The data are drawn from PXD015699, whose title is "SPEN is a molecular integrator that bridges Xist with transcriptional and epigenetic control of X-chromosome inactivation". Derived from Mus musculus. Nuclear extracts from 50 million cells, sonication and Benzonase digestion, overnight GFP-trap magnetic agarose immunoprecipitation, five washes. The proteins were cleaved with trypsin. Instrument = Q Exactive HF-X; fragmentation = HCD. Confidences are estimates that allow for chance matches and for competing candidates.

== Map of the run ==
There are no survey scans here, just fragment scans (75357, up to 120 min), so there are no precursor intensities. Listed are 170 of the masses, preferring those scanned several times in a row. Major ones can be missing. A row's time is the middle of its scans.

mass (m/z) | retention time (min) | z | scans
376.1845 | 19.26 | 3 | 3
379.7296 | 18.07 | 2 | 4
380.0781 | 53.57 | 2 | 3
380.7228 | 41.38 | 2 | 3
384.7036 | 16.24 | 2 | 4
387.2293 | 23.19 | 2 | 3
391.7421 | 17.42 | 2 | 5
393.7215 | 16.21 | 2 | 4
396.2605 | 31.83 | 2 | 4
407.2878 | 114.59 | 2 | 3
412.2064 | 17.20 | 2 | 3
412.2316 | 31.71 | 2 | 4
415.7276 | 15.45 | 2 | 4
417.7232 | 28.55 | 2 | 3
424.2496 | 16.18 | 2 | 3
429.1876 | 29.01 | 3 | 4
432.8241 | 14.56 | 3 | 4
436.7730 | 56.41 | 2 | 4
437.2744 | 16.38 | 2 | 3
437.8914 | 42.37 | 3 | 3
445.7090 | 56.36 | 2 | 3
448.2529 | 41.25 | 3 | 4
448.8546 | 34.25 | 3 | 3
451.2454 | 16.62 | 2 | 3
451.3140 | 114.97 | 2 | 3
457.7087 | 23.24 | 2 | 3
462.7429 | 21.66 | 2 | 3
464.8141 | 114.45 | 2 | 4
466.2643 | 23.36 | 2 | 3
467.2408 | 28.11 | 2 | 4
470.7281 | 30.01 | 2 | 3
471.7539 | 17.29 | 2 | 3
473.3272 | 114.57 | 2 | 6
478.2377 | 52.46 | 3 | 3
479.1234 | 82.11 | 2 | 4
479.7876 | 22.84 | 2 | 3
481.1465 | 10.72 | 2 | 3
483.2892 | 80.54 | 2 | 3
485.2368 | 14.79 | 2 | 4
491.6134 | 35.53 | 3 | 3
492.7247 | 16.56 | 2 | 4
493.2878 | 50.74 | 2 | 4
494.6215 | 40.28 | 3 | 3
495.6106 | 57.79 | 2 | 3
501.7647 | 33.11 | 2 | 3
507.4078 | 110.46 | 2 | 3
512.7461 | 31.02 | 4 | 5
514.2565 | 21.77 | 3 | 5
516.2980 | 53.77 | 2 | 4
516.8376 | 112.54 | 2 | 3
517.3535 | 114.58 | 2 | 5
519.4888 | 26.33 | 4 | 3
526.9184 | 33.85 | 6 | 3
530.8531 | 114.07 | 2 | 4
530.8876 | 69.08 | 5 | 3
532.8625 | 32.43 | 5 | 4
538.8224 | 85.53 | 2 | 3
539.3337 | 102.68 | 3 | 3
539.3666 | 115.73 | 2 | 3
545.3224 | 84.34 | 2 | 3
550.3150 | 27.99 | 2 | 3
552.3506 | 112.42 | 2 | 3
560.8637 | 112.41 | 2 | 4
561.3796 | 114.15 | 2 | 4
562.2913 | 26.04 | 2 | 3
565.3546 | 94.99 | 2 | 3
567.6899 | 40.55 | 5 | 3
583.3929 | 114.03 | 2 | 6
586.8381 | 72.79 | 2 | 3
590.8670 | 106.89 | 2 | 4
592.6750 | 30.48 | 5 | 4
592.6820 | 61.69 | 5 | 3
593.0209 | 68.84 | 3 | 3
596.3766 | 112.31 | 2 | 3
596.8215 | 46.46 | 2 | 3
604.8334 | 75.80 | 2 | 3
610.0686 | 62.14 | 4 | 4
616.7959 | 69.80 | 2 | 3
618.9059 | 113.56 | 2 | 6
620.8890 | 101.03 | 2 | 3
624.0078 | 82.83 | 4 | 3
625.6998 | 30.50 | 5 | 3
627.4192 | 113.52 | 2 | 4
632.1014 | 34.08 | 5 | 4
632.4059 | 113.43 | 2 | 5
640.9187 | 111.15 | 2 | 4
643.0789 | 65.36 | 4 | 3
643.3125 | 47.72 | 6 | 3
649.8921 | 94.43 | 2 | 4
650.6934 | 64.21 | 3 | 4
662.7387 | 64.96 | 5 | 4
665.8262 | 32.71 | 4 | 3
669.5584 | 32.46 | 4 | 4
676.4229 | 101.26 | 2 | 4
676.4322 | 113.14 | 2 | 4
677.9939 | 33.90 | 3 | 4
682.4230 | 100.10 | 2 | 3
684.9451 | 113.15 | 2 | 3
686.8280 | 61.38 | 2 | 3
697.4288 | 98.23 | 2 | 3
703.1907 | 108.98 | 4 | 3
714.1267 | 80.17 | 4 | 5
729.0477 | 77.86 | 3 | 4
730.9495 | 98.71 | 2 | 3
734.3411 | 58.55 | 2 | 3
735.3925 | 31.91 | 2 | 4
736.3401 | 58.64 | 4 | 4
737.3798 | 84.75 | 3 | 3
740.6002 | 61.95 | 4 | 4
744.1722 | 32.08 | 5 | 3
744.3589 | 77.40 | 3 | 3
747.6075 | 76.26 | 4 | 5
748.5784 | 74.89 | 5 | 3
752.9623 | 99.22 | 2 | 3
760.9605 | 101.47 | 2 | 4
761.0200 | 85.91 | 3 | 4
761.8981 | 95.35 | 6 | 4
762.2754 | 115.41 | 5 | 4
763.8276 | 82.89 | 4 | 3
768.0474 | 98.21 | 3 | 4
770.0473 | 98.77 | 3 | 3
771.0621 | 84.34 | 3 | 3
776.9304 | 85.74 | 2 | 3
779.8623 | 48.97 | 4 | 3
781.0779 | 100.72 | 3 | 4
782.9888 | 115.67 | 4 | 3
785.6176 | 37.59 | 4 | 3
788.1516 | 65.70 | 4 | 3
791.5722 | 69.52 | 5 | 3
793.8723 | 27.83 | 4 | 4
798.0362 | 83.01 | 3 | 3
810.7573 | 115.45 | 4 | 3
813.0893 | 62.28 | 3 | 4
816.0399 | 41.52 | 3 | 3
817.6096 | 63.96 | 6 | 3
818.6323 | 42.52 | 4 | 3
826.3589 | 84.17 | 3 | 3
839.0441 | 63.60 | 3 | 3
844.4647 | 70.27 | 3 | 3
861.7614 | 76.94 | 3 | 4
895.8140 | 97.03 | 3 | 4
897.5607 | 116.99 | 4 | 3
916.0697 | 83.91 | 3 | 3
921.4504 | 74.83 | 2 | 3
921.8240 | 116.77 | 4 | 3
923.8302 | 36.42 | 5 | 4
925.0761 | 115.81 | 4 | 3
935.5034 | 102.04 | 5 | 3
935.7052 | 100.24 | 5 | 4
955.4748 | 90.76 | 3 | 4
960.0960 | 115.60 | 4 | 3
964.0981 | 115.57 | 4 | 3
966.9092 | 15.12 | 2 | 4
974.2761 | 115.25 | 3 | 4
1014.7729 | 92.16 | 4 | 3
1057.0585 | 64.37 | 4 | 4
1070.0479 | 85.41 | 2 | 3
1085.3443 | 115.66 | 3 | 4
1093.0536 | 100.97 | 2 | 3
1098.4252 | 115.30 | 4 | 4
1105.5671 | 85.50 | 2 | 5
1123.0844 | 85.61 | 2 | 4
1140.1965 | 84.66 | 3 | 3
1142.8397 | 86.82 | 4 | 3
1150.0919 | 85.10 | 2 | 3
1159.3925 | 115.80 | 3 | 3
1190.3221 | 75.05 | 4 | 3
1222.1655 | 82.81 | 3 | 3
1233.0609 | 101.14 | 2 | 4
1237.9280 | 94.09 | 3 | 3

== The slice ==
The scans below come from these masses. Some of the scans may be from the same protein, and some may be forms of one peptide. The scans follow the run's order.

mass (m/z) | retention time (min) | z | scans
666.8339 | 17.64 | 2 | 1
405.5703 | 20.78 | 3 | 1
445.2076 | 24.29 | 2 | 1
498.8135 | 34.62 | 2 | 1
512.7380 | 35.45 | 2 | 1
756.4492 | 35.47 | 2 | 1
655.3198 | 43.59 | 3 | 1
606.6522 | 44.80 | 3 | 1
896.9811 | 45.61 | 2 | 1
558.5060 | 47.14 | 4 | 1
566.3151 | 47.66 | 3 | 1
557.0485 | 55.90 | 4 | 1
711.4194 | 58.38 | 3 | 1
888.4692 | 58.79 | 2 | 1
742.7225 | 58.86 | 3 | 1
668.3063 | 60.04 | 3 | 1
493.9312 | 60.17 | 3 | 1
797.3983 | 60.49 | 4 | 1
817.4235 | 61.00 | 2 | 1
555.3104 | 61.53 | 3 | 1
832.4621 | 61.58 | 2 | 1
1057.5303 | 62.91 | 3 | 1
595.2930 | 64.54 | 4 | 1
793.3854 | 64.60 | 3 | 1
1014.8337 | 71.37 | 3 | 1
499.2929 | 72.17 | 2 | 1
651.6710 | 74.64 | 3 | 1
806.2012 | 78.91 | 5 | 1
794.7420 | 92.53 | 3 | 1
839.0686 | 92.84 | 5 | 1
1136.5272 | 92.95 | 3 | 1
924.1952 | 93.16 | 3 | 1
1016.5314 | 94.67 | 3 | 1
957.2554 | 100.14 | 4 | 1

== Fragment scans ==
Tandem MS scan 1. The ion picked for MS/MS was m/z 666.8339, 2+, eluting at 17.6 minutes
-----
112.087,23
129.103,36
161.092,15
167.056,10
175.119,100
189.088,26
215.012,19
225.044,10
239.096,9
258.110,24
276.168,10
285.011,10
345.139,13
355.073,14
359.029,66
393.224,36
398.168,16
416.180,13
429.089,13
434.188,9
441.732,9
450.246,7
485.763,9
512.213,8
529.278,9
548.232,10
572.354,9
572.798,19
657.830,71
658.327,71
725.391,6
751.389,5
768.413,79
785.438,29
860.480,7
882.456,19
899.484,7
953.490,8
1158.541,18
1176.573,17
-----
Possible sequences: {"STSSANPGNSVRR": "near certain"}
Source protein: Kinesin-like protein KIF2C (Kif2c, Q922S8)
Fragment assignments: {"112.09": "imm R-17", "161.09": "a2", "175.12": "y1", "189.09": "b2", "258.11": "b3-18", "345.14": "b4-18", "393.22": "y7(2+)", "416.18": "b5-18", "434.19": "b5", "441.73": "y8-17(2+)", "450.25": "y8(2+)", "485.76": "y9(2+)", "529.28": "y10(2+)", "548.23": "b6", "572.80": "y11(2+)", "657.83": "precursor-18(2+)", "658.33": "precursor-17(2+)", "768.41": "y7-17", "785.44": "y7", "882.46": "y8-17", "899.48": "y8", "953.49": "y9-17", "1158.54": "b12"}

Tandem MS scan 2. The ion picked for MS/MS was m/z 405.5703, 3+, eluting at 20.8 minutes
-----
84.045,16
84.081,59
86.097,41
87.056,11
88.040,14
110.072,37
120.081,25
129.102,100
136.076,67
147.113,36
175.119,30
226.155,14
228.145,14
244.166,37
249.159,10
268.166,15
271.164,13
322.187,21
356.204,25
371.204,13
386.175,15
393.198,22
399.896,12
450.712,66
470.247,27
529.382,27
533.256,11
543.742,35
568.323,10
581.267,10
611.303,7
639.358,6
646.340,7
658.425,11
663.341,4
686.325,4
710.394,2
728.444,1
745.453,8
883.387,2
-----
Possible sequences: {"RAQNSELRIK": "near certain"}
Source protein: Kinesin-like protein KIF2C (Kif2c, Q922S8)
Fragment assignments: {"84.05": "imm E-18", "84.08": "imm K-17", "86.10": "imm L/I", "87.06": "imm N", "129.10": "y1-18", "147.11": "y1", "228.15": "b2", "356.20": "b3", "399.90": "precursor-17(3+)", "470.25": "b4", "529.38": "y4", "658.43": "y5", "686.33": "b6", "745.45": "y6"}

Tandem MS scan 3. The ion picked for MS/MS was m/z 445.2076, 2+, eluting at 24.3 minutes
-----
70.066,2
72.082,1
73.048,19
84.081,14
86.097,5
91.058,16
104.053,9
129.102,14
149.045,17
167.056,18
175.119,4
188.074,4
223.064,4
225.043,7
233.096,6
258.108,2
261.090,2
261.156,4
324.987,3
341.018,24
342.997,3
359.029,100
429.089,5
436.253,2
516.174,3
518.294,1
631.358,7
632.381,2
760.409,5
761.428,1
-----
Possible sequences: {"M[Oxidation]EGAE[Dehydrated]INK": "long shot", "M[Oxidation]E[Dehydrated]GAEINK": "long shot"}
The doubt is over which residue is modified.
Source protein: Kinesin-like protein KIF2C (Kif2c, Q922S8), if the peptide is right
Fragment assignments under the best match: {"84.08": "imm K-17", "86.10": "imm L/I", "104.05": "imm M", "129.10": "y1-18", "261.16": "y2", "516.17": "b5"}

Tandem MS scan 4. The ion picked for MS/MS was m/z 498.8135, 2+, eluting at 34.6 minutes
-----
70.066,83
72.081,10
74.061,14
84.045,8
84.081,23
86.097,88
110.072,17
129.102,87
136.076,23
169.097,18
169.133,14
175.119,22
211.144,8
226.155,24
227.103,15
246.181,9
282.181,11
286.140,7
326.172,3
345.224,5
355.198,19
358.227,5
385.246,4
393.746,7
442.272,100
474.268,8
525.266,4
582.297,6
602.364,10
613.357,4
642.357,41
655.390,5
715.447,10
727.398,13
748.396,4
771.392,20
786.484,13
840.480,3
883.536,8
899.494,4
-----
Possible sequences: {"IPALKEGLR": "near certain"}
Source protein: Kinesin-like protein KIF2C (Kif2c, Q922S8)
Fragment assignments: {"70.07": "imm P", "84.05": "imm E-18", "84.08": "imm K-17", "86.10": "imm L/I", "169.10": "int PA", "175.12": "y1", "211.14": "b2", "282.18": "b3", "345.22": "y3", "358.23": "y6(2+)", "393.75": "y7(2+)", "442.27": "y8(2+)", "474.27": "y4", "602.36": "y5", "715.45": "y6", "786.48": "y7", "883.54": "y8"}

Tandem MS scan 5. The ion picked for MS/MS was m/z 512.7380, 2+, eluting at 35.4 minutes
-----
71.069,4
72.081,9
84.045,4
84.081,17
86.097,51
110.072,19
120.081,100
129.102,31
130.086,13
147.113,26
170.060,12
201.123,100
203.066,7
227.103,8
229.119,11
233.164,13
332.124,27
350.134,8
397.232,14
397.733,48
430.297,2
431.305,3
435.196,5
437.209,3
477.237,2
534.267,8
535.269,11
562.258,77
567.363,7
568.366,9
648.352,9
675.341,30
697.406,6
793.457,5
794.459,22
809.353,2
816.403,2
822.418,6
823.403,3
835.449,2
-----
Possible sequences: {"DSFIGENSR": "very likely"}
Source protein: Kinesin-like protein KIF2C (Kif2c, Q922S8) (or a close relative)
Fragment assignments: {"84.05": "imm E-18", "86.10": "imm L/I", "120.08": "imm F", "203.07": "b2", "332.12": "b3-18", "350.13": "b3", "562.26": "y5", "675.34": "y6", "822.42": "y7"}

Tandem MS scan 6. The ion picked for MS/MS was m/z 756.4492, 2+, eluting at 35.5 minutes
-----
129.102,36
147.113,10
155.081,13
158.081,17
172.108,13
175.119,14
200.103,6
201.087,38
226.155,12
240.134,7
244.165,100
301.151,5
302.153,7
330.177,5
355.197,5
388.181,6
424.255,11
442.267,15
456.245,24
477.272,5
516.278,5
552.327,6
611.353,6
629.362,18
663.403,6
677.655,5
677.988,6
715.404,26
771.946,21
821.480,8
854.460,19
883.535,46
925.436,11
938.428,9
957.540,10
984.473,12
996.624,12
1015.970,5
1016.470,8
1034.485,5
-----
Compared with scan 4, the neutral mass is about 515.27 Da heavier. Shared peaks include scan 4's y1, y8 and y8(2+).
Possible sequences: {"SVNSKIPALKEGLR": "very likely"}
Source protein: Kinesin-like protein KIF2C (Kif2c, Q922S8)
Fragment assignments: {"175.12": "y1", "301.15": "b3", "330.18": "int NSK", "355.20": "b7-17(2+)", "388.18": "b4", "442.27": "y8(2+)", "516.28": "b5", "611.35": "b6-18", "629.36": "b6", "663.40": "y12(2+)", "883.54": "y8", "996.62": "y9"}

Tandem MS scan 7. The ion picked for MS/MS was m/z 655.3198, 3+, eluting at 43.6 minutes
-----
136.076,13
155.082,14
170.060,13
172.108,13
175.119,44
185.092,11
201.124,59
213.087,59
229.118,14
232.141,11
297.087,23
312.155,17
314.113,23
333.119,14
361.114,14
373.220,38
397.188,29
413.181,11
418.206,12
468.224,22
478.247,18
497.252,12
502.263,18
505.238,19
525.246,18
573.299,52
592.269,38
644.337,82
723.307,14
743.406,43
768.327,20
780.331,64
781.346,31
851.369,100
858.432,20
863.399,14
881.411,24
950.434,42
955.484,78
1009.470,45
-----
Possible sequences: {"DLGNSHGSLQPDVAAEPTR": "near certain"}
Source protein: Homologous recombination OB-fold protein (Hrob, Q32P12)
Fragment assignments: {"175.12": "y1", "185.09": "int PD-28", "201.12": "a2", "213.09": "int PD", "229.12": "b2", "312.16": "int PDV", "373.22": "y3", "478.25": "y9(2+)", "502.26": "y4", "505.24": "b10(2+)", "573.30": "y5", "644.34": "y6", "743.41": "y7", "768.33": "b8", "858.43": "y8", "863.40": "b9-18", "881.41": "b9", "955.48": "y9", "1009.47": "b10"}

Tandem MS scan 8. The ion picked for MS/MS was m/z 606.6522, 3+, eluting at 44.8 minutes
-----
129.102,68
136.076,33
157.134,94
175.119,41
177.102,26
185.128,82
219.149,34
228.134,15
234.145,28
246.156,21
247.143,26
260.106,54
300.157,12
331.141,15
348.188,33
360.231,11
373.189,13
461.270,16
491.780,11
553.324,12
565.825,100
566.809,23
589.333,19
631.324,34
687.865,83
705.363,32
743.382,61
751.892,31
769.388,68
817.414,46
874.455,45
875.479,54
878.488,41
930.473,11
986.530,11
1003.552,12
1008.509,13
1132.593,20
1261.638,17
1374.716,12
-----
Possible sequences: {"LAMQLEEQASKQINSK": "near certain"}
Source protein: Kinesin-like protein KIF2C (Kif2c, Q922S8)
Fragment assignments: {"129.10": "y1-18", "157.13": "a2", "185.13": "b2", "228.13": "int IN", "234.15": "y2", "260.11": "int MQ", "331.14": "int AMQ", "348.19": "y3", "373.19": "int MQL", "461.27": "y4", "566.81": "y10(2+)", "589.33": "y5", "631.32": "y11(2+)", "687.87": "y12(2+)", "743.38": "y13-17(2+)", "751.89": "y13(2+)", "817.41": "y14(2+)", "986.53": "y9-17", "1003.55": "y9", "1132.59": "y10", "1261.64": "y11", "1374.72": "y12"}

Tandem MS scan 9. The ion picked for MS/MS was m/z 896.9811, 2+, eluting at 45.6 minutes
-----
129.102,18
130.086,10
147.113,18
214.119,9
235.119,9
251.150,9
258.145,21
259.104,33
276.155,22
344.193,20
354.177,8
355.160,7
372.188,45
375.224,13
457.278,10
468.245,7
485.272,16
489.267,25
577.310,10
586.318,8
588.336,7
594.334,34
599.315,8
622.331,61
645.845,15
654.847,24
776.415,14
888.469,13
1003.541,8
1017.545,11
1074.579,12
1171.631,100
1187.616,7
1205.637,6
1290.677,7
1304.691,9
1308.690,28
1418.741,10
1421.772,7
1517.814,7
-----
Possible sequences: {"SNGLIHPANISTVNVEK": "near certain"}
Source protein: Kinesin-like protein KIF2C (Kif2c, Q922S8)
Fragment assignments: {"129.10": "y1-18", "130.09": "y1-17", "147.11": "y1", "214.12": "int VN", "235.12": "int HP", "251.15": "int IH", "258.15": "y2-18", "259.10": "b3", "276.16": "y2", "344.19": "a4", "354.18": "b4-18", "355.16": "b4-17", "372.19": "b4", "375.22": "y3", "457.28": "a5", "468.25": "b5-17", "485.27": "b5", "489.27": "y4", "577.31": "y11-18(2+)", "586.32": "y11(2+)", "588.34": "y5", "594.33": "a6", "622.33": "b6", "645.85": "y12-18(2+)", "654.85": "y12(2+)", "776.42": "y7", "888.47": "precursor-17(2+)", "1003.54": "y9", "1017.55": "b10", "1074.58": "y10", "1171.63": "y11", "1187.62": "b12-18", "1205.64": "b12", "1290.68": "y12-18", "1304.69": "b13", "1308.69": "y12", "1418.74": "b14", "1421.77": "y13", "1517.81": "b15"}

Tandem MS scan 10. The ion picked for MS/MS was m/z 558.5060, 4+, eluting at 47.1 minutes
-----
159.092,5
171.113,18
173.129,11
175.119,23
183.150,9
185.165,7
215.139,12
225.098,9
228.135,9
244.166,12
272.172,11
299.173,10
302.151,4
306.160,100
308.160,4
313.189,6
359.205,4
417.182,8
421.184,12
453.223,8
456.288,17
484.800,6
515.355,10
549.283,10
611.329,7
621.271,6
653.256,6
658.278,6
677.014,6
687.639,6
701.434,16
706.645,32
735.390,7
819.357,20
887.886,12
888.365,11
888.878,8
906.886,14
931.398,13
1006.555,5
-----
Possible sequences: {"IGAQSHGDNSCGIE[Dehydrated]IVCKDM[Oxidation]R": "long shot", "IGAQSHGDNS[Dehydrated]CGIEIVCKDM[Oxidation]R": "long shot", "IGAQSHGD[Dehydrated]NSCGIEIVCKDM[Oxidation]R": "long shot", "IGAQSHGDNSCGIEIVCKD[Dehydrated]M[Oxidation]R": "long shot"}
The doubt is over which residue is modified.
Source protein: Phosphatidylinositol-3-phosphate phosphatase MTMR1 (Mtmr1, Q9Z2C4), if the peptide is right
Fragment assignments under the best match: {"171.11": "b2", "175.12": "y1", "621.27": "y17(3+)", "687.64": "y19(3+)", "706.65": "y20(3+)", "819.36": "y15(2+)", "887.89": "y16(2+)", "931.40": "y17(2+)"}

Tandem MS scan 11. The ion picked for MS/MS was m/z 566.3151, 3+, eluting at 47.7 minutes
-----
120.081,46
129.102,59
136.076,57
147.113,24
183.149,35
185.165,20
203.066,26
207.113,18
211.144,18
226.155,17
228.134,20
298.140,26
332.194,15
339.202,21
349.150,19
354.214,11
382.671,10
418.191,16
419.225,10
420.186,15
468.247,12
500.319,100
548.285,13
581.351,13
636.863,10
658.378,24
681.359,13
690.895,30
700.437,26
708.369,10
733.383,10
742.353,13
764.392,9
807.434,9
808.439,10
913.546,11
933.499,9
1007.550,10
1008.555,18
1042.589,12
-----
Possible sequences: {"DSLPLQENVTVPKQK at M+1": "near certain"}
Source protein: Kinesin-like protein KIF2C (Kif2c, Q922S8)
Fragment assignments: {"129.10": "y1-18", "147.11": "y1", "203.07": "b2", "298.14": "b3-18", "339.20": "int PLQ", "354.21": "int PKQ", "468.25": "int PLQE", "500.32": "y4", "681.36": "int PLQENV", "690.90": "y12(2+)", "700.44": "y6", "913.55": "y8", "1042.59": "y9"}

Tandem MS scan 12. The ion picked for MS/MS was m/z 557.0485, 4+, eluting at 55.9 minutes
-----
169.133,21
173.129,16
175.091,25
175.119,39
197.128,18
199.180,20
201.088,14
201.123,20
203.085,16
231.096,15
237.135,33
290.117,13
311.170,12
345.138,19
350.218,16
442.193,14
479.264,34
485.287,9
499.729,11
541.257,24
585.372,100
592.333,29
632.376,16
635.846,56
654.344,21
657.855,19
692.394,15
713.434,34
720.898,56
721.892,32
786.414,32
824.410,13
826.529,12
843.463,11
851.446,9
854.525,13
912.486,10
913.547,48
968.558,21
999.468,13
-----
Possible sequences: {"TENPVIMGLSSQNGQLRGPVK": "near certain"}
Source protein: Probable ATP-dependent RNA helicase DDX6 (Ddx6, P54823)
Fragment assignments: {"231.10": "b2", "311.17": "int NPV", "345.14": "b3", "442.19": "b4", "541.26": "b5", "592.33": "y11(2+)", "635.85": "y12(2+)", "654.34": "b6", "692.39": "y13(2+)", "720.90": "y14(2+)", "786.41": "y15(2+)", "824.41": "b8-18", "854.53": "y8", "968.56": "y9"}

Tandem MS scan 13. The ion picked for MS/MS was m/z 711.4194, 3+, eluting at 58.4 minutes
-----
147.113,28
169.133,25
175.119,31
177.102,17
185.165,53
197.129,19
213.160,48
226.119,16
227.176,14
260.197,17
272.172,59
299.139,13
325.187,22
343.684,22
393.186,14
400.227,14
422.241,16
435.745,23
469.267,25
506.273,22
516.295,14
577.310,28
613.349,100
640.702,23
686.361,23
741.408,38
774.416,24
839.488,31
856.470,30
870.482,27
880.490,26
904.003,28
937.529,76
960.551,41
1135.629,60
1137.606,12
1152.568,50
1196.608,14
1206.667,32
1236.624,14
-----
Possible sequences: {"VLLETHQSELRPGSVLLLK": "very likely"}
Source protein: Homologous recombination OB-fold protein (Hrob, Q32P12)
Fragment assignments: {"147.11": "y1", "185.17": "a2", "213.16": "b2", "260.20": "y2", "640.70": "y17(3+)", "774.42": "b14(2+)", "839.49": "y15(2+)", "880.49": "b16(2+)", "904.00": "y16(2+)", "960.55": "y17(2+)"}
Probably mixed in: AGPPVPASHIAPTPVQPPMIR, 3+, precursor 711.73. Ions: y1 175.12, b3 226.12, b5 422.24, y4 516.30, y5 613.35, y6 741.41, y8 937.53, y10 1135.63, y11 1206.67

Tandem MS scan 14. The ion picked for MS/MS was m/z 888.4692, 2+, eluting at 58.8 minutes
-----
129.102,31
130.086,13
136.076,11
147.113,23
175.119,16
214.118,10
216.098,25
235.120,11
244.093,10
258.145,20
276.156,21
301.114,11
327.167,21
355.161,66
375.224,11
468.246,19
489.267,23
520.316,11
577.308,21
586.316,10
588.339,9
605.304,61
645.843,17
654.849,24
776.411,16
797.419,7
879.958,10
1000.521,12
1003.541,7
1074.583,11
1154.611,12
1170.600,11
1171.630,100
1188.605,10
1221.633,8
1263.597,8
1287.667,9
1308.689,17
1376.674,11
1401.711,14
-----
Compared with scan 9, the neutral mass is about 17.02 Da lighter. The peaks in common include scan 9's y5, y7, y9, y10, y11, y11(2+), y12 and y12(2+). Moved by the same mass: scan 9's b4 to 355.16, b5 to 468.25, b6 to 605.30, b10 to 1000.52, b12 to 1188.61.
Possible sequences: {"SN[Ammonia-loss]GLIHPANISTVNVEK": "likely"}
Source protein: Kinesin-like protein KIF2C (Kif2c, Q922S8), if the peptide is right
Fragment assignments: {"129.10": "y1-18", "130.09": "y1-17", "147.11": "y1", "214.12": "int VN", "235.12": "int HP", "258.15": "y2-18", "276.16": "y2", "327.17": "a4", "355.16": "b4", "375.22": "y3", "468.25": "b5", "489.27": "y4", "577.31": "y11-18(2+)", "586.32": "y11(2+)", "588.34": "y5", "605.30": "b6", "645.84": "y12-18(2+)", "654.85": "y12(2+)", "776.41": "y7", "879.96": "precursor-17(2+)", "1000.52": "b10", "1003.54": "y9", "1074.58": "y10", "1154.61": "y11-17", "1170.60": "b12-18", "1171.63": "y11", "1188.61": "b12", "1287.67": "b13", "1308.69": "y12", "1401.71": "b14"}

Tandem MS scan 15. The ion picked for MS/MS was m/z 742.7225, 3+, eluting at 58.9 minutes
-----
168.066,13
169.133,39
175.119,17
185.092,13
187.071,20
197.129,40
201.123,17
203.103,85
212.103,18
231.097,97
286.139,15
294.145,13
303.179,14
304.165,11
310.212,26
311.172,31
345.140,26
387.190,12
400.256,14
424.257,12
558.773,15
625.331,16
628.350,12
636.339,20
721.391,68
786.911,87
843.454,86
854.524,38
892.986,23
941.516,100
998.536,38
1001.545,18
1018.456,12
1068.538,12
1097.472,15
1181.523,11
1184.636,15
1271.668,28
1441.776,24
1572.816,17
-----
Against scan 12, this peptide measures about 0.98 Da heavier. The peaks in common include that scan's b2, b3 and y8. Shifted by that mass, divided by the ion's charge: scan 12's y12(2+) to 636.34, y14(2+) to 721.39, y15(2+) to 786.91.
Possible sequences: {"TENPVIMGLSSQN[Deamidated]GQLRGPVK": "very likely"}
Source protein: Probable ATP-dependent RNA helicase DDX6 (Ddx6, P54823)
Fragment assignments: {"169.13": "int PV-28", "197.13": "int PV", "201.12": "int LS", "203.10": "a2", "212.10": "int NP", "231.10": "b2", "310.21": "int PVI", "311.17": "int NPV", "345.14": "b3", "400.26": "y4", "424.26": "int NPVI", "636.34": "y12(2+)", "721.39": "y14(2+)", "786.91": "y15(2+)", "843.45": "y16(2+)", "854.52": "y8", "892.99": "y17(2+)", "941.52": "y18(2+)", "998.54": "y19(2+)", "1184.64": "y11", "1271.67": "y12", "1441.78": "y14", "1572.82": "y15"}

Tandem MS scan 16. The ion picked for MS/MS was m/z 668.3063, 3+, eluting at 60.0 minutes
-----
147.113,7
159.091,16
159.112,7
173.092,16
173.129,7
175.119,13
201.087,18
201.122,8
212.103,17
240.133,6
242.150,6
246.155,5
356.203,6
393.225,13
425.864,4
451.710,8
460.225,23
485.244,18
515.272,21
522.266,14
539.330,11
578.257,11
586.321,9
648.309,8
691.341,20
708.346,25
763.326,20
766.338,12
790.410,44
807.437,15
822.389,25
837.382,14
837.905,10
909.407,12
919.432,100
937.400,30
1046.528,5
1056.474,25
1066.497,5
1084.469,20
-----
Possible sequences: {"RAQEYDSSFPNWEFAR": "near certain"}
Source protein: Kinesin-like protein KIF2C (Kif2c, Q922S8)
Fragment assignments: {"159.09": "imm W", "175.12": "y1", "212.10": "int PN", "246.16": "y2", "356.20": "b3", "393.23": "y3", "451.71": "y7-17(2+)", "460.23": "y7(2+)", "485.24": "b4", "522.27": "y4", "648.31": "b5", "708.35": "y5", "822.39": "y6", "909.41": "a8", "919.43": "y7", "937.40": "b8", "1056.47": "a9", "1066.50": "y8", "1084.47": "b9"}

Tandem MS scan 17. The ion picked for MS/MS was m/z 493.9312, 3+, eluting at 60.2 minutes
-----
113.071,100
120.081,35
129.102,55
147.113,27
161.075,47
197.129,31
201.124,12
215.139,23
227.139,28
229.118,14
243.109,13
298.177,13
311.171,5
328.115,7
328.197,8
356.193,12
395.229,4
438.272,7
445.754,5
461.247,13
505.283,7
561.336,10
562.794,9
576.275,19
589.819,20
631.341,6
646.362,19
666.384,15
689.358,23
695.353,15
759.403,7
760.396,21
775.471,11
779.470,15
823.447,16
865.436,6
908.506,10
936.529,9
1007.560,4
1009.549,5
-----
Possible sequences: {"GMLGNAIKWNFTK": "near certain"}
Source protein: Phospholipid hydroperoxide glutathione peroxidase GPX4 (Gpx4, O70325)
Fragment assignments: {"120.08": "imm F", "129.10": "y1-18", "147.11": "y1", "161.08": "a2", "243.11": "int GNA", "356.19": "int LGNA", "395.23": "y3", "589.82": "y10(2+)", "646.36": "y11(2+)", "695.35": "y5", "823.45": "y6", "936.53": "y7", "1007.56": "y8"}

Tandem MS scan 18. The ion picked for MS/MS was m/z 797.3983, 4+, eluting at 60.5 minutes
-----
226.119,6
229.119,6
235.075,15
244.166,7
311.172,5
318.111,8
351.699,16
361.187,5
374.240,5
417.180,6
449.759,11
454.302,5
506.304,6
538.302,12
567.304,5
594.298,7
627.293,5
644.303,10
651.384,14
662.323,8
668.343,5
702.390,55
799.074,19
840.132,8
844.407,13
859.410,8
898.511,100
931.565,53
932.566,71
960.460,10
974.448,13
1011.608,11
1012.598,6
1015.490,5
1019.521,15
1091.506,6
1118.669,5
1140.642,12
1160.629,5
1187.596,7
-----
Possible sequences: {"M[Oxidation]STVSEVRIPAQENEMEVELPVPTNSRK": "very likely"}
Source protein: Kinesin-like protein KIF2C (Kif2c, Q922S8)
Fragment assignments: {"229.12": "int EV", "235.08": "b2", "318.11": "b3-18", "351.70": "y6(2+)", "417.18": "b4-18", "449.76": "y8(2+)", "506.30": "y9(2+)", "594.30": "b11(2+)", "702.39": "y6", "844.41": "b15(2+)", "898.51": "y8", "974.45": "b17(2+)", "1011.61": "y9", "1019.52": "b9", "1140.64": "y10", "1187.60": "b11"}

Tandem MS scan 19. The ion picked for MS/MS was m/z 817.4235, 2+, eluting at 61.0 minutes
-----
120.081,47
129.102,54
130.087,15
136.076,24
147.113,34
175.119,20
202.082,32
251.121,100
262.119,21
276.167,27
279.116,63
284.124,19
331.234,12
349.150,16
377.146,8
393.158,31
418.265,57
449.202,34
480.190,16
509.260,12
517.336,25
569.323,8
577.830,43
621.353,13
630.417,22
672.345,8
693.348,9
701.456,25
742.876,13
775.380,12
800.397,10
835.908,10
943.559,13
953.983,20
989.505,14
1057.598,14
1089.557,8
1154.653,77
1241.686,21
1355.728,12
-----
Possible sequences: {"MFNSPNNQALVSALK": "near certain"}
Source protein: Centrosomal protein CEP57L1 (Cep57l1, Q8VDS7)
Fragment assignments: {"120.08": "imm F", "129.10": "y1-18", "130.09": "y1-17", "147.11": "y1", "202.08": "int NS", "251.12": "a2", "262.12": "int FN", "279.12": "b2", "331.23": "y3", "349.15": "int FNS", "393.16": "b3", "418.27": "y4", "480.19": "b4", "517.34": "y5", "577.83": "y11(2+)", "630.42": "y6", "701.46": "y7", "943.56": "y9", "1057.60": "y10", "1154.65": "y11", "1241.69": "y12", "1355.73": "y13"}

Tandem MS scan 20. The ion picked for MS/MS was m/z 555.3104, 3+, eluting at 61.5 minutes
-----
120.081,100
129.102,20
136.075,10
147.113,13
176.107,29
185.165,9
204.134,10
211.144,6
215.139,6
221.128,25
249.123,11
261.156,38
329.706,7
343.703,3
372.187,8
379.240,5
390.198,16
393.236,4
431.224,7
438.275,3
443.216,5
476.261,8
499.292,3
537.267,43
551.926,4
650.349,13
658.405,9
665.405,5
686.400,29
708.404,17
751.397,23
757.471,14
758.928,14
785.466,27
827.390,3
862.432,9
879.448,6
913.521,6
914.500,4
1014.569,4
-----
Possible sequences: {"FTARPLVQTIFEGGK": "near certain"}
Source protein: Kinesin-like protein KIF2C (Kif2c, Q922S8)
Fragment assignments: {"120.08": "imm F", "129.10": "y1-18", "147.11": "y1", "204.13": "y2", "211.14": "int PL", "215.14": "int TI", "221.13": "a2", "249.12": "b2", "261.16": "y3", "343.70": "b6(2+)", "372.19": "y4-18", "390.20": "y4", "393.24": "b7(2+)", "431.22": "y8-18(2+)", "476.26": "b4", "537.27": "y5", "650.35": "y6", "658.41": "a6", "686.40": "b6", "708.40": "y13(2+)", "751.40": "y7", "757.47": "a7", "758.93": "y14(2+)", "785.47": "b7", "862.43": "y8-17", "879.45": "y8", "913.52": "b8", "1014.57": "b9"}

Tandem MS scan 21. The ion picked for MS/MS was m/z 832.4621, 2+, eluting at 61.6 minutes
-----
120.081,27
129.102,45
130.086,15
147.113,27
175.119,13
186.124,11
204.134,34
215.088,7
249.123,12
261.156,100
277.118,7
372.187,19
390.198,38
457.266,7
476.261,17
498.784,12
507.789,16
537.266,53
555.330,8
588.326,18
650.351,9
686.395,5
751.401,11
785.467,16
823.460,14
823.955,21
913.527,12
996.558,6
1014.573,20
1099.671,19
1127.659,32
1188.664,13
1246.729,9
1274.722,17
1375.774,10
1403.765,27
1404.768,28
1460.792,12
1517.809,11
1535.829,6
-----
Same neutral mass as scan 20, in a different charge state and at about the same time. Recurring here: scan 20's b9, y1, y2, y3, y4, y5, y6 and y7.
Possible sequences: {"FTARPLVQTIFEGGK": "near certain"}
Source protein: Kinesin-like protein KIF2C (Kif2c, Q922S8)
Fragment assignments: {"120.08": "imm F", "129.10": "y1-18", "130.09": "y1-17", "147.11": "y1", "186.12": "y2-18", "204.13": "y2", "249.12": "b2", "261.16": "y3", "277.12": "int FE", "372.19": "y4-18", "390.20": "y4", "457.27": "b8(2+)", "476.26": "b4", "498.78": "b9-18(2+)", "507.79": "b9(2+)", "537.27": "y5", "555.33": "b10-18(2+)", "650.35": "y6", "686.40": "b6", "751.40": "y7", "785.47": "b7", "823.46": "precursor-18(2+)", "823.96": "precursor-17(2+)", "913.53": "b8", "996.56": "b9-18", "1014.57": "b9", "1127.66": "b10", "1188.66": "y11", "1246.73": "a11", "1274.72": "b11", "1375.77": "a12", "1403.77": "b12", "1404.77": "b12+i", "1460.79": "b13", "1517.81": "b14"}

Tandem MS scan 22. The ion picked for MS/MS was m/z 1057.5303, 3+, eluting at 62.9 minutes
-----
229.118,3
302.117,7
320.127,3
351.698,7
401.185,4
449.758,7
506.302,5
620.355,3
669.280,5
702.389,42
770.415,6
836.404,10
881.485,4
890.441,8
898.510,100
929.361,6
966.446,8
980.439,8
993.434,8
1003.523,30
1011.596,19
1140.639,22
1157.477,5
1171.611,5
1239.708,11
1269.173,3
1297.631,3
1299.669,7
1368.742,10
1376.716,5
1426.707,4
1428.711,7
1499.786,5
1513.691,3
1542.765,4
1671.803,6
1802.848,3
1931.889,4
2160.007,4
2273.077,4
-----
Against scan 18, the neutral mass is about 16.00 Da lighter. Shared peaks include that scan's y6, y6(2+), y8, y8(2+), y9, y9(2+) and y10. Shifted by that mass, divided by the ion's charge: that scan's b9 to 1003.52, b11 to 1171.61, b15(2+) to 836.40, b17(2+) to 966.45.
Possible sequences: {"MSTVSEVRIPAQENEMEVELPVPTNSRK": "near certain"}
Source protein: Kinesin-like protein KIF2C (Kif2c, Q922S8)
Fragment assignments: {"229.12": "int EV", "302.12": "b3-18", "320.13": "b3", "351.70": "y6(2+)", "401.19": "b4-18", "449.76": "y8(2+)", "506.30": "y9(2+)", "620.36": "y11(2+)", "669.28": "int PAQENE", "702.39": "y6", "836.40": "b15(2+)", "881.49": "y8-17", "890.44": "b8", "898.51": "y8", "966.45": "b17(2+)", "1003.52": "b9", "1011.60": "y9", "1140.64": "y10", "1171.61": "b11", "1239.71": "y11", "1299.67": "b12", "1368.74": "y12", "1428.71": "b13", "1499.79": "y13", "1542.77": "b14", "1671.80": "b15", "1802.85": "b16", "1931.89": "b17", "2160.01": "b19", "2273.08": "b20"}

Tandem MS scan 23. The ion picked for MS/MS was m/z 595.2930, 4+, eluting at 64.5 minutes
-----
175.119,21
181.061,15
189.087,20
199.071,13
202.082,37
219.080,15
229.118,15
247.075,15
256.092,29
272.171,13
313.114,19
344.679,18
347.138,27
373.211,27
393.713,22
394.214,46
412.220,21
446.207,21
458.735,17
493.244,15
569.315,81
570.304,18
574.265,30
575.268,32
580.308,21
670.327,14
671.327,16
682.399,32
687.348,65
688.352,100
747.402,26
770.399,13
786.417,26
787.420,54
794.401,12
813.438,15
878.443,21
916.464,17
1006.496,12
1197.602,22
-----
Possible sequences: {"STMDASVVFKDPTGEMLGTVHR": "very likely"}
Source protein: Homologous recombination OB-fold protein (Hrob, Q32P12)
Fragment assignments: {"175.12": "y1", "189.09": "b2", "569.32": "y5", "682.40": "y6", "794.40": "y14(2+)", "813.44": "y7", "1197.60": "y11"}
Probably mixed in: SPQVPAAQQMLNFPEK, 3+, precursor 595.64. Ions: y3 373.21, b4 412.22, b6 580.31, y6 747.40, y7 878.44, y8 1006.50

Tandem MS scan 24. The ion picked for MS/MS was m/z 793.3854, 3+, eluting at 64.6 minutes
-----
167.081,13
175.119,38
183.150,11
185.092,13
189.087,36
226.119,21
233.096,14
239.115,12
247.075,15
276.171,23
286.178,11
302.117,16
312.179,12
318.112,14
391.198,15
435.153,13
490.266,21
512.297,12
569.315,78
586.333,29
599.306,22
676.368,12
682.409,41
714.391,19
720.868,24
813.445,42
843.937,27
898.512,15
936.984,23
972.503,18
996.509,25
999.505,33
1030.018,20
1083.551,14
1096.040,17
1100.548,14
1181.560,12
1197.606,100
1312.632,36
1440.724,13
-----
Same neutral mass as scan 23, in a different charge state and at about the same time. The peaks in common include scan 23's b2, y1, y5, y6, y7 and y11.
Possible sequences: {"STMDASVVFKDPTGEMLGTVHR": "near certain"}
Source protein: Homologous recombination OB-fold protein (Hrob, Q32P12)
Fragment assignments: {"175.12": "y1", "189.09": "b2", "233.10": "int TM", "247.08": "int MD", "276.17": "int FK", "286.18": "int SVV", "302.12": "b3-18", "312.18": "y2", "318.11": "int MDA", "391.20": "int FKD", "435.15": "b4", "490.27": "int VFKD", "512.30": "y4", "569.32": "y5", "599.31": "y11(2+)", "682.41": "y6", "720.87": "y13(2+)", "813.45": "y7", "843.94": "y15(2+)", "936.98": "y17(2+)", "972.50": "y18(2+)", "999.51": "y9", "1030.02": "y19(2+)", "1100.55": "y10", "1181.56": "b11", "1197.61": "y11", "1312.63": "y12", "1440.72": "y13"}

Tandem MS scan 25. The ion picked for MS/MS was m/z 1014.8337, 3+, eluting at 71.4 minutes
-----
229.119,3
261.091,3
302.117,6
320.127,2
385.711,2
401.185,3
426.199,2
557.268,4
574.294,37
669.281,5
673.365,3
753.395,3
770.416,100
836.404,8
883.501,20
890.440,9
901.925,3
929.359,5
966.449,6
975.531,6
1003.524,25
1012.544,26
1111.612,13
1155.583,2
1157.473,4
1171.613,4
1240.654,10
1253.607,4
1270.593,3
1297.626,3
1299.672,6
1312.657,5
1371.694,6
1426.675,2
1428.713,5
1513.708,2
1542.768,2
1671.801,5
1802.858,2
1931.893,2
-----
Compared with scan 22, this peptide measures about 128.09 Da lighter. Shared peaks include scan 22's b11, b12, b13, b14, b15, b15(2+), b17 and b17(2+). Shifted by that mass, divided by the ion's charge: scan 22's y6 to 574.29 (y5 here), y8 to 770.42 (y7 here), y8(2+) to 385.71 (y7(2+) here), y9 to 883.50 (y8 here), y10 to 1012.54 (y9 here).
Possible sequences: {"MSTVSEVRIPAQENEMEVELPVPTNSR": "near certain"}
Source protein: Kinesin-like protein KIF2C (Kif2c, Q922S8)
Fragment assignments: {"229.12": "int EV", "261.09": "int EM", "302.12": "b3-18", "320.13": "b3", "385.71": "y7(2+)", "401.19": "b4-18", "426.20": "int PAQE", "557.27": "y5-17", "574.29": "y5", "669.28": "int PAQENE", "673.37": "y6", "753.40": "y7-17", "770.42": "y7", "836.40": "b15(2+)", "883.50": "y8", "890.44": "b8", "901.93": "b16(2+)", "966.45": "b17(2+)", "975.53": "a9", "1003.52": "b9", "1012.54": "y9", "1111.61": "y10", "1171.61": "b11", "1240.65": "y11", "1299.67": "b12", "1312.66": "y23(2+)", "1371.69": "y12", "1428.71": "b13", "1542.77": "b14", "1671.80": "b15", "1931.89": "b17"}

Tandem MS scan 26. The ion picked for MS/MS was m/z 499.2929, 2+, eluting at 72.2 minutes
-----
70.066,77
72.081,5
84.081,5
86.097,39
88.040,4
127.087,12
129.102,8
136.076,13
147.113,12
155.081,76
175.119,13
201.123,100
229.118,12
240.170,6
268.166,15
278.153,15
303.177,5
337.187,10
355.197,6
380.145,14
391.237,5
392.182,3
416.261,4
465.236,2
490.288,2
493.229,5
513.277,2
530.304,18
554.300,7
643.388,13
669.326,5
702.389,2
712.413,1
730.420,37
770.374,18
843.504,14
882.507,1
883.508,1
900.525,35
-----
Possible sequences: {"PGLSINIQR": "near certain"}
Source protein: Kinesin-like protein KIF2C (Kif2c, Q922S8)
Fragment assignments: {"70.07": "imm P", "86.10": "imm L/I", "127.09": "a2", "155.08": "b2", "175.12": "y1", "201.12": "int LS", "240.17": "a3", "268.17": "b3", "303.18": "y2", "337.19": "b4-18", "355.20": "b4", "416.26": "y3", "490.29": "precursor-18(2+)", "513.28": "y4-17", "530.30": "y4", "643.39": "y5", "712.41": "y6-18", "730.42": "y6", "843.50": "y7", "882.51": "y8-18", "900.53": "y8"}

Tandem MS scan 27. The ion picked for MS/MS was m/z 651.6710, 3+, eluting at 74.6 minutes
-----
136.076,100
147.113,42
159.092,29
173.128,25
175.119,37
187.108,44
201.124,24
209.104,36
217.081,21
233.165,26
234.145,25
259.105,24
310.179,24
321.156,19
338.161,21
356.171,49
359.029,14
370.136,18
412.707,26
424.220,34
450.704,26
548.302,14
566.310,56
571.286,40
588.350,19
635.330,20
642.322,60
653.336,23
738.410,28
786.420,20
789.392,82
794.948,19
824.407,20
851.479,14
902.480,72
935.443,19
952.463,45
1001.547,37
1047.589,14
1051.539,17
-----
Possible sequences: {"HAFPLSNGQVLFAFNYK": "near certain"}
Source protein: Phosphatidylinositol-3-phosphate phosphatase MTMR1 (Mtmr1, Q9Z2C4)
Fragment assignments: {"136.08": "imm Y", "147.11": "y1", "173.13": "int LS-28", "201.12": "int LS", "209.10": "b2", "259.11": "int SNG", "310.18": "y2", "338.16": "b3-18", "356.17": "b3", "412.71": "b8(2+)", "424.22": "y3", "548.30": "b5-18", "566.31": "b5", "571.29": "y4", "635.33": "b6-18", "642.32": "y5", "653.34": "b6", "789.39": "y6", "824.41": "b8", "902.48": "y7", "935.44": "b9-17", "952.46": "b9", "1001.55": "y8", "1051.54": "b10"}

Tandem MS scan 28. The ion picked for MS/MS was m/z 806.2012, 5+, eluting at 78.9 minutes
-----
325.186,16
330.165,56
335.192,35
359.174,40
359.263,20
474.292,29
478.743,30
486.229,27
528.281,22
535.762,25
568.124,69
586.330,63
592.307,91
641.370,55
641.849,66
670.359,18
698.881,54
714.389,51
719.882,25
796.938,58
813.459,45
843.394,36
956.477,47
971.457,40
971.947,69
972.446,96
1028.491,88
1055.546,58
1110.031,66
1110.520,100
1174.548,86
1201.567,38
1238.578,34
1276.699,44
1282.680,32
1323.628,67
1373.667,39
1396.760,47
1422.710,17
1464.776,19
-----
Possible sequences: {"VLEDSRQQVQVVGLQEYLVTCADDVIKM[Oxidation]INMGSACR": "toss-up", "VLEDSRQQVQVVGLQEYLVTCADDVIKMINM[Oxidation]GSACR": "long shot"}
The doubt is over which residue is modified.
Source protein: Kinesin-like protein KIF2C (Kif2c, Q922S8)
Fragment assignments under the best match: {"359.17": "int INM", "478.74": "b8(2+)", "528.28": "b9(2+)", "592.31": "b10(2+)", "641.85": "b11(2+)", "719.88": "b13(2+)", "956.48": "b8", "971.95": "y18(2+)", "972.45": "y18(2+)+i", "1028.49": "y19(2+)", "1055.55": "b9", "1110.03": "y20(2+)", "1174.55": "y21(2+)", "1238.58": "y22(2+)", "1282.68": "b11", "1323.63": "y24(2+)", "1422.71": "y26(2+)"}

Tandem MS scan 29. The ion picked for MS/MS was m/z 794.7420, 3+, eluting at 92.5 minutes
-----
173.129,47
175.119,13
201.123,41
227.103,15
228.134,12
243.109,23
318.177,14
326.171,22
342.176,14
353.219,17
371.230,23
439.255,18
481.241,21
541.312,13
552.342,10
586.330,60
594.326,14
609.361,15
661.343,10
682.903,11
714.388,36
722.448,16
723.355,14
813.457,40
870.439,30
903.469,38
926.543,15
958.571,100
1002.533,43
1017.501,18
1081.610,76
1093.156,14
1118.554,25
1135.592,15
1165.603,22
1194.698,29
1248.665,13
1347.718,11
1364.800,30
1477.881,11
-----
Possible sequences: {"YRNLNLEVYVTFFEIYNGK": "near certain"}
Source protein: Kinesin-like protein KIF2C (Kif2c, Q922S8)
Fragment assignments: {"318.18": "y3", "342.18": "int NLN", "481.24": "y4", "594.33": "y5", "661.34": "b5", "870.44": "y7", "903.47": "b7", "1002.53": "b8", "1017.50": "y8", "1118.55": "y9", "1165.60": "b9", "1347.72": "b11-18"}

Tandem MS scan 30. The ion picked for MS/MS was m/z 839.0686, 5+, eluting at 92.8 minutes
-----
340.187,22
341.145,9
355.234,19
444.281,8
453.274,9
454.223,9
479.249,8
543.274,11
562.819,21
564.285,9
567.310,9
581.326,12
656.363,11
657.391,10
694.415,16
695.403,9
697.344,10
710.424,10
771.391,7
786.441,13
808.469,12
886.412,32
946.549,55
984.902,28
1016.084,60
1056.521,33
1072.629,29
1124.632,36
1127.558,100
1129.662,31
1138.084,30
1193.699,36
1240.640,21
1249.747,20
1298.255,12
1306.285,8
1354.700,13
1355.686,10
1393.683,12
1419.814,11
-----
Possible sequences: {"GKEIDIDDVAAINPELLQLLPLRPKDSLPLQENVTVPK": "very likely"}
Source protein: Kinesin-like protein KIF2C (Kif2c, Q922S8)
Fragment assignments: {"340.19": "int PEL", "341.15": "int NPE", "355.23": "int LLQ", "444.28": "y4", "453.27": "int PELL", "543.27": "b5", "562.82": "y10(2+)", "564.29": "b11(2+)", "581.33": "int PELLQ", "656.36": "b6", "657.39": "y6", "694.42": "int PELLQL", "771.39": "b7", "786.44": "y7", "886.41": "b8", "946.55": "y25(3+)", "1016.08": "y18(2+)", "1056.52": "b10", "1072.63": "y19(2+)", "1124.63": "y10", "1127.56": "b11", "1240.64": "b12", "1249.75": "y22(2+)", "1306.29": "y23(2+)", "1354.70": "b13"}

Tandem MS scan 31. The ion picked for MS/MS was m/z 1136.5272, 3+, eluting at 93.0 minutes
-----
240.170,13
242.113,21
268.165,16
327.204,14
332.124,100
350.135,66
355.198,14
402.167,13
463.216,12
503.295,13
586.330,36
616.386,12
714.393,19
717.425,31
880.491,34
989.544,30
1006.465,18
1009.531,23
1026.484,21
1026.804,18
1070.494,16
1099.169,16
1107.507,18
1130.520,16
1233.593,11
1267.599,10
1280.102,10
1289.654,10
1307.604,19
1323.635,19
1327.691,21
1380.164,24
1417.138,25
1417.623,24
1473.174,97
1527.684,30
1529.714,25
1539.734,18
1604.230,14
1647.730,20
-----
Possible sequences: {"DSFIGENSRTCM[Oxidation]IAMISPGIS[Dehydrated]SCEYTLNTLR": "long shot", "DSFIGENSRTCM[Oxidation]IAMISPGISS[Dehydrated]CEYTLNTLR": "long shot", "DSFIGENSRTCMIAM[Oxidation]ISPGIS[Dehydrated]SCEYTLNTLR": "long shot"}
The doubt is over which residue is modified.
Source protein: Kinesin-like protein KIF2C (Kif2c, Q922S8), if the peptide is right
Fragment assignments under the best match: {"242.11": "int SPG", "268.17": "int PGI", "332.12": "b3-18", "350.14": "b3", "355.20": "int ISPG", "463.22": "b4", "503.30": "y4", "616.39": "y5", "717.43": "y6", "880.49": "y7", "1006.47": "b9", "1009.53": "y8", "1070.49": "b20(2+)", "1107.51": "b10", "1130.52": "precursor-18(3+)", "1380.16": "y25(2+)", "1473.17": "y27(2+)", "1529.71": "y28(2+)"}

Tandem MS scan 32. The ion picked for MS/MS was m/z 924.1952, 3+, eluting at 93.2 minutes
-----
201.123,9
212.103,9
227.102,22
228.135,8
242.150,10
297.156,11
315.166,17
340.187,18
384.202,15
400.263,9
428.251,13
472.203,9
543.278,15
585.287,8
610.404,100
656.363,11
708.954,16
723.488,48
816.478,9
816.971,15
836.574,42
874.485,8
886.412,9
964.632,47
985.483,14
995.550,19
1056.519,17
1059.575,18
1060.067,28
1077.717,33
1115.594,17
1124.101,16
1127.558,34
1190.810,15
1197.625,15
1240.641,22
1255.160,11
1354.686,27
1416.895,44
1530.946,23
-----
Relative to scan 30, this peptide measures about 1420.74 Da lighter. Recurring here: that scan's b5, b6, b8, b10, b11, b12 and b13.
Possible sequences: {"GKEIDIDDVAAINPELLQLLPLRPK": "near certain"}
Source protein: Kinesin-like protein KIF2C (Kif2c, Q922S8)
Fragment assignments: {"212.10": "int NP", "227.10": "int PE", "228.14": "int IN", "242.15": "int LQ", "297.16": "b3-18", "315.17": "b3", "340.19": "int PEL", "400.26": "y3", "428.25": "b4", "543.28": "b5", "610.40": "y5", "656.36": "b6", "708.95": "y12(2+)", "723.49": "y6", "836.57": "y7", "886.41": "b8", "964.63": "y8", "985.48": "b9", "1056.52": "b10", "1077.72": "y9", "1127.56": "b11", "1190.81": "y10", "1240.64": "b12", "1354.69": "b13", "1416.90": "y12", "1530.95": "y13"}

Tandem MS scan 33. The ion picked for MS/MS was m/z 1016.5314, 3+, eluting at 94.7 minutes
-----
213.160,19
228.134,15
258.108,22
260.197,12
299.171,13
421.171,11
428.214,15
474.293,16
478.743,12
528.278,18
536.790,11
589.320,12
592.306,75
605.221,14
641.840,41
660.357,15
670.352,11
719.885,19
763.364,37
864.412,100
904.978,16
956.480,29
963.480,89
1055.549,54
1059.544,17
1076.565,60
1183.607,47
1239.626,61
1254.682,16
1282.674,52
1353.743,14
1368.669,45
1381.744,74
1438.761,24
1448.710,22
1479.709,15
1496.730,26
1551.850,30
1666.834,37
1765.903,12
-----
Possible sequences: {"VLEDSRQQVQVVGLQEYLVTCADDVIK": "near certain"}
Source protein: Kinesin-like protein KIF2C (Kif2c, Q922S8)
Fragment assignments: {"213.16": "b2", "228.13": "int QV", "258.11": "int QE", "260.20": "y2", "299.17": "int GLQ", "421.17": "int QEY", "428.21": "int GLQE", "474.29": "y4", "478.74": "b8(2+)", "528.28": "b9(2+)", "589.32": "y5", "592.31": "b10(2+)", "641.84": "b11(2+)", "660.36": "y6", "719.89": "b13(2+)", "763.36": "y7", "864.41": "y8", "904.98": "b16(2+)", "956.48": "b8", "963.48": "y9", "1055.55": "b9", "1059.54": "y10-17", "1076.57": "y10", "1183.61": "b10", "1239.63": "y11", "1254.68": "a11", "1282.67": "b11", "1353.74": "a12", "1368.67": "y12", "1381.74": "b12", "1438.76": "b13", "1479.71": "y13-17", "1496.73": "y13", "1551.85": "b14", "1666.83": "y15", "1765.90": "y16"}

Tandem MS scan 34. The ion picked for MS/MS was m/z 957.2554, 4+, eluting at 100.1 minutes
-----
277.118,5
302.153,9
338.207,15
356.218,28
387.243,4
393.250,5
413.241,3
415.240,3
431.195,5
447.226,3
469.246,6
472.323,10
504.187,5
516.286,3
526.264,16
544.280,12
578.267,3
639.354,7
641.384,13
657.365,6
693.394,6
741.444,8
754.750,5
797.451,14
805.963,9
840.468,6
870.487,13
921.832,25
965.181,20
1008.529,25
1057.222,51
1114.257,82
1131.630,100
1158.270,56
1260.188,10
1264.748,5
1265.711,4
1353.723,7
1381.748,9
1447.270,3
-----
Possible sequences: {"ELLMGIFEMGWEKPSPIQEESIPIALSGRDILAR": "very likely"}
Source protein: Probable ATP-dependent RNA helicase DDX6 (Ddx6, P54823)
Fragment assignments: {"277.12": "int FE", "302.15": "int LMG", "338.21": "b3-18", "356.22": "b3", "413.24": "int DILA", "415.24": "int LLMG", "447.23": "int GIFE", "469.25": "b4-18", "472.32": "y4", "516.29": "a5", "526.26": "b5-18", "544.28": "b5", "639.35": "b6-18", "641.38": "y12(2+)", "657.37": "b6", "693.39": "y19(3+)", "741.44": "y14(2+)", "754.75": "y21(3+)", "797.45": "y22(3+)", "805.96": "y15(2+)", "840.47": "y23(3+)", "870.49": "y16(2+)", "965.18": "y26(3+)", "1057.22": "y28(3+)", "1131.63": "y21(2+)", "1260.19": "y23(2+)", "1264.75": "y12-17", "1381.75": "y25(2+)", "1447.27": "y26(2+)"}

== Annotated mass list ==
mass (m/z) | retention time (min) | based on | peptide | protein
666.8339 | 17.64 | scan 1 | STSSANPGNSVRR | Kif2c
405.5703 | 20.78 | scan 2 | RAQNSELRIK | Kif2c
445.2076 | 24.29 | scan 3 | M[Oxidation]EGAE[Dehydrated]INK (only a guess) | Kif2c, if the peptide is right
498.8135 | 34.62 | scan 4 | IPALKEGLR | Kif2c
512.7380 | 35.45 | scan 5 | DSFIGENSR | Kif2c (or a close relative)
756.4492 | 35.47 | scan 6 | SVNSKIPALKEGLR | Kif2c
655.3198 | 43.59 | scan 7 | DLGNSHGSLQPDVAAEPTR | Hrob
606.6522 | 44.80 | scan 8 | LAMQLEEQASKQINSK | Kif2c
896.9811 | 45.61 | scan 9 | SNGLIHPANISTVNVEK | Kif2c
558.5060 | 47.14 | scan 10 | IGAQSHGDNSCGIE[Dehydrated]IVCKDM[Oxidation]R (only a guess) | Mtmr1, if the peptide is right
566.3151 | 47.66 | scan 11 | DSLPLQENVTVPKQK at M+1 | Kif2c
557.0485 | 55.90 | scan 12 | TENPVIMGLSSQNGQLRGPVK | Ddx6
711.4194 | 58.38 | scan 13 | VLLETHQSELRPGSVLLLK | Hrob
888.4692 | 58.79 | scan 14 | SN[Ammonia-loss]GLIHPANISTVNVEK (uncertain) | Kif2c, if the peptide is right
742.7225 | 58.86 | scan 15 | TENPVIMGLSSQN[Deamidated]GQLRGPVK | Ddx6
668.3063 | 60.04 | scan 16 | RAQEYDSSFPNWEFAR | Kif2c
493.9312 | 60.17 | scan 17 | GMLGNAIKWNFTK | Gpx4
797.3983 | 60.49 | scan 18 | M[Oxidation]STVSEVRIPAQENEMEVELPVPTNSRK | Kif2c
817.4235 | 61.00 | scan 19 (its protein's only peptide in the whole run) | MFNSPNNQALVSALK | Cep57l1 (rests on one peptide)
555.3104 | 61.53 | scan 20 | FTARPLVQTIFEGGK | Kif2c
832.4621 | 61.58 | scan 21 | FTARPLVQTIFEGGK | Kif2c
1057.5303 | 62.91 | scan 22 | MSTVSEVRIPAQENEMEVELPVPTNSRK | Kif2c
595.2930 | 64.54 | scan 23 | STMDASVVFKDPTGEMLGTVHR | Hrob
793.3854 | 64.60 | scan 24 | STMDASVVFKDPTGEMLGTVHR | Hrob
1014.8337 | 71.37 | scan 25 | MSTVSEVRIPAQENEMEVELPVPTNSR | Kif2c
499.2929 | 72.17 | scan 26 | PGLSINIQR | Kif2c
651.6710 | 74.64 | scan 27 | HAFPLSNGQVLFAFNYK | Mtmr1
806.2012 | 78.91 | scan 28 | VLEDSRQQVQVVGLQEYLVTCADDVIKM[Oxidation]INMGSACR (site uncertain) | Kif2c
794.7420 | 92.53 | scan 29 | YRNLNLEVYVTFFEIYNGK | Kif2c
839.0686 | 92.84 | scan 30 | GKEIDIDDVAAINPELLQLLPLRPKDSLPLQENVTVPK | Kif2c
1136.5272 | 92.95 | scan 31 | DSFIGENSRTCM[Oxidation]IAMISPGIS[Dehydrated]SCEYTLNTLR (only a guess) | Kif2c, if the peptide is right
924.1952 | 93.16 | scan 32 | GKEIDIDDVAAINPELLQLLPLRPK | Kif2c
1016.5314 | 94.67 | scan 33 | VLEDSRQQVQVVGLQEYLVTCADDVIK | Kif2c
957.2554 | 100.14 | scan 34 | ELLMGIFEMGWEKPSPIQEESIPIALSGRDILAR | Ddx6

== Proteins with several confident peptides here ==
- Scans 1, 2, 4, 5, 6, 8, 9, 11, 16, 18, 20, 21, 22, 25, 26, 28, 29, 30, 32 and 33: 18 peptides of Kinesin-like protein KIF2C (Kif2c, Q922S8). These scans cover residues 10-35, 50-89, 92-105, 111-138, 174-186, 205-230, 323-337, 386-404, 417-452, 546-554 and 702-717 of its 721 residues. 1 of the peptides could also come from a close relative. Scans 3, 14 and 31 may belong here too.
- Scans 7, 13, 23 and 24: 3 peptides of Homologous recombination OB-fold protein (Hrob, Q32P12). These scans cover residues 473-513 and 557-575 of its 615 residues.
- Scans 12, 15 and 34: 2 peptides of Probable ATP-dependent RNA helicase DDX6 (Ddx6, P54823). These scans cover residues 6-26 and 106-139 of its 483 residues.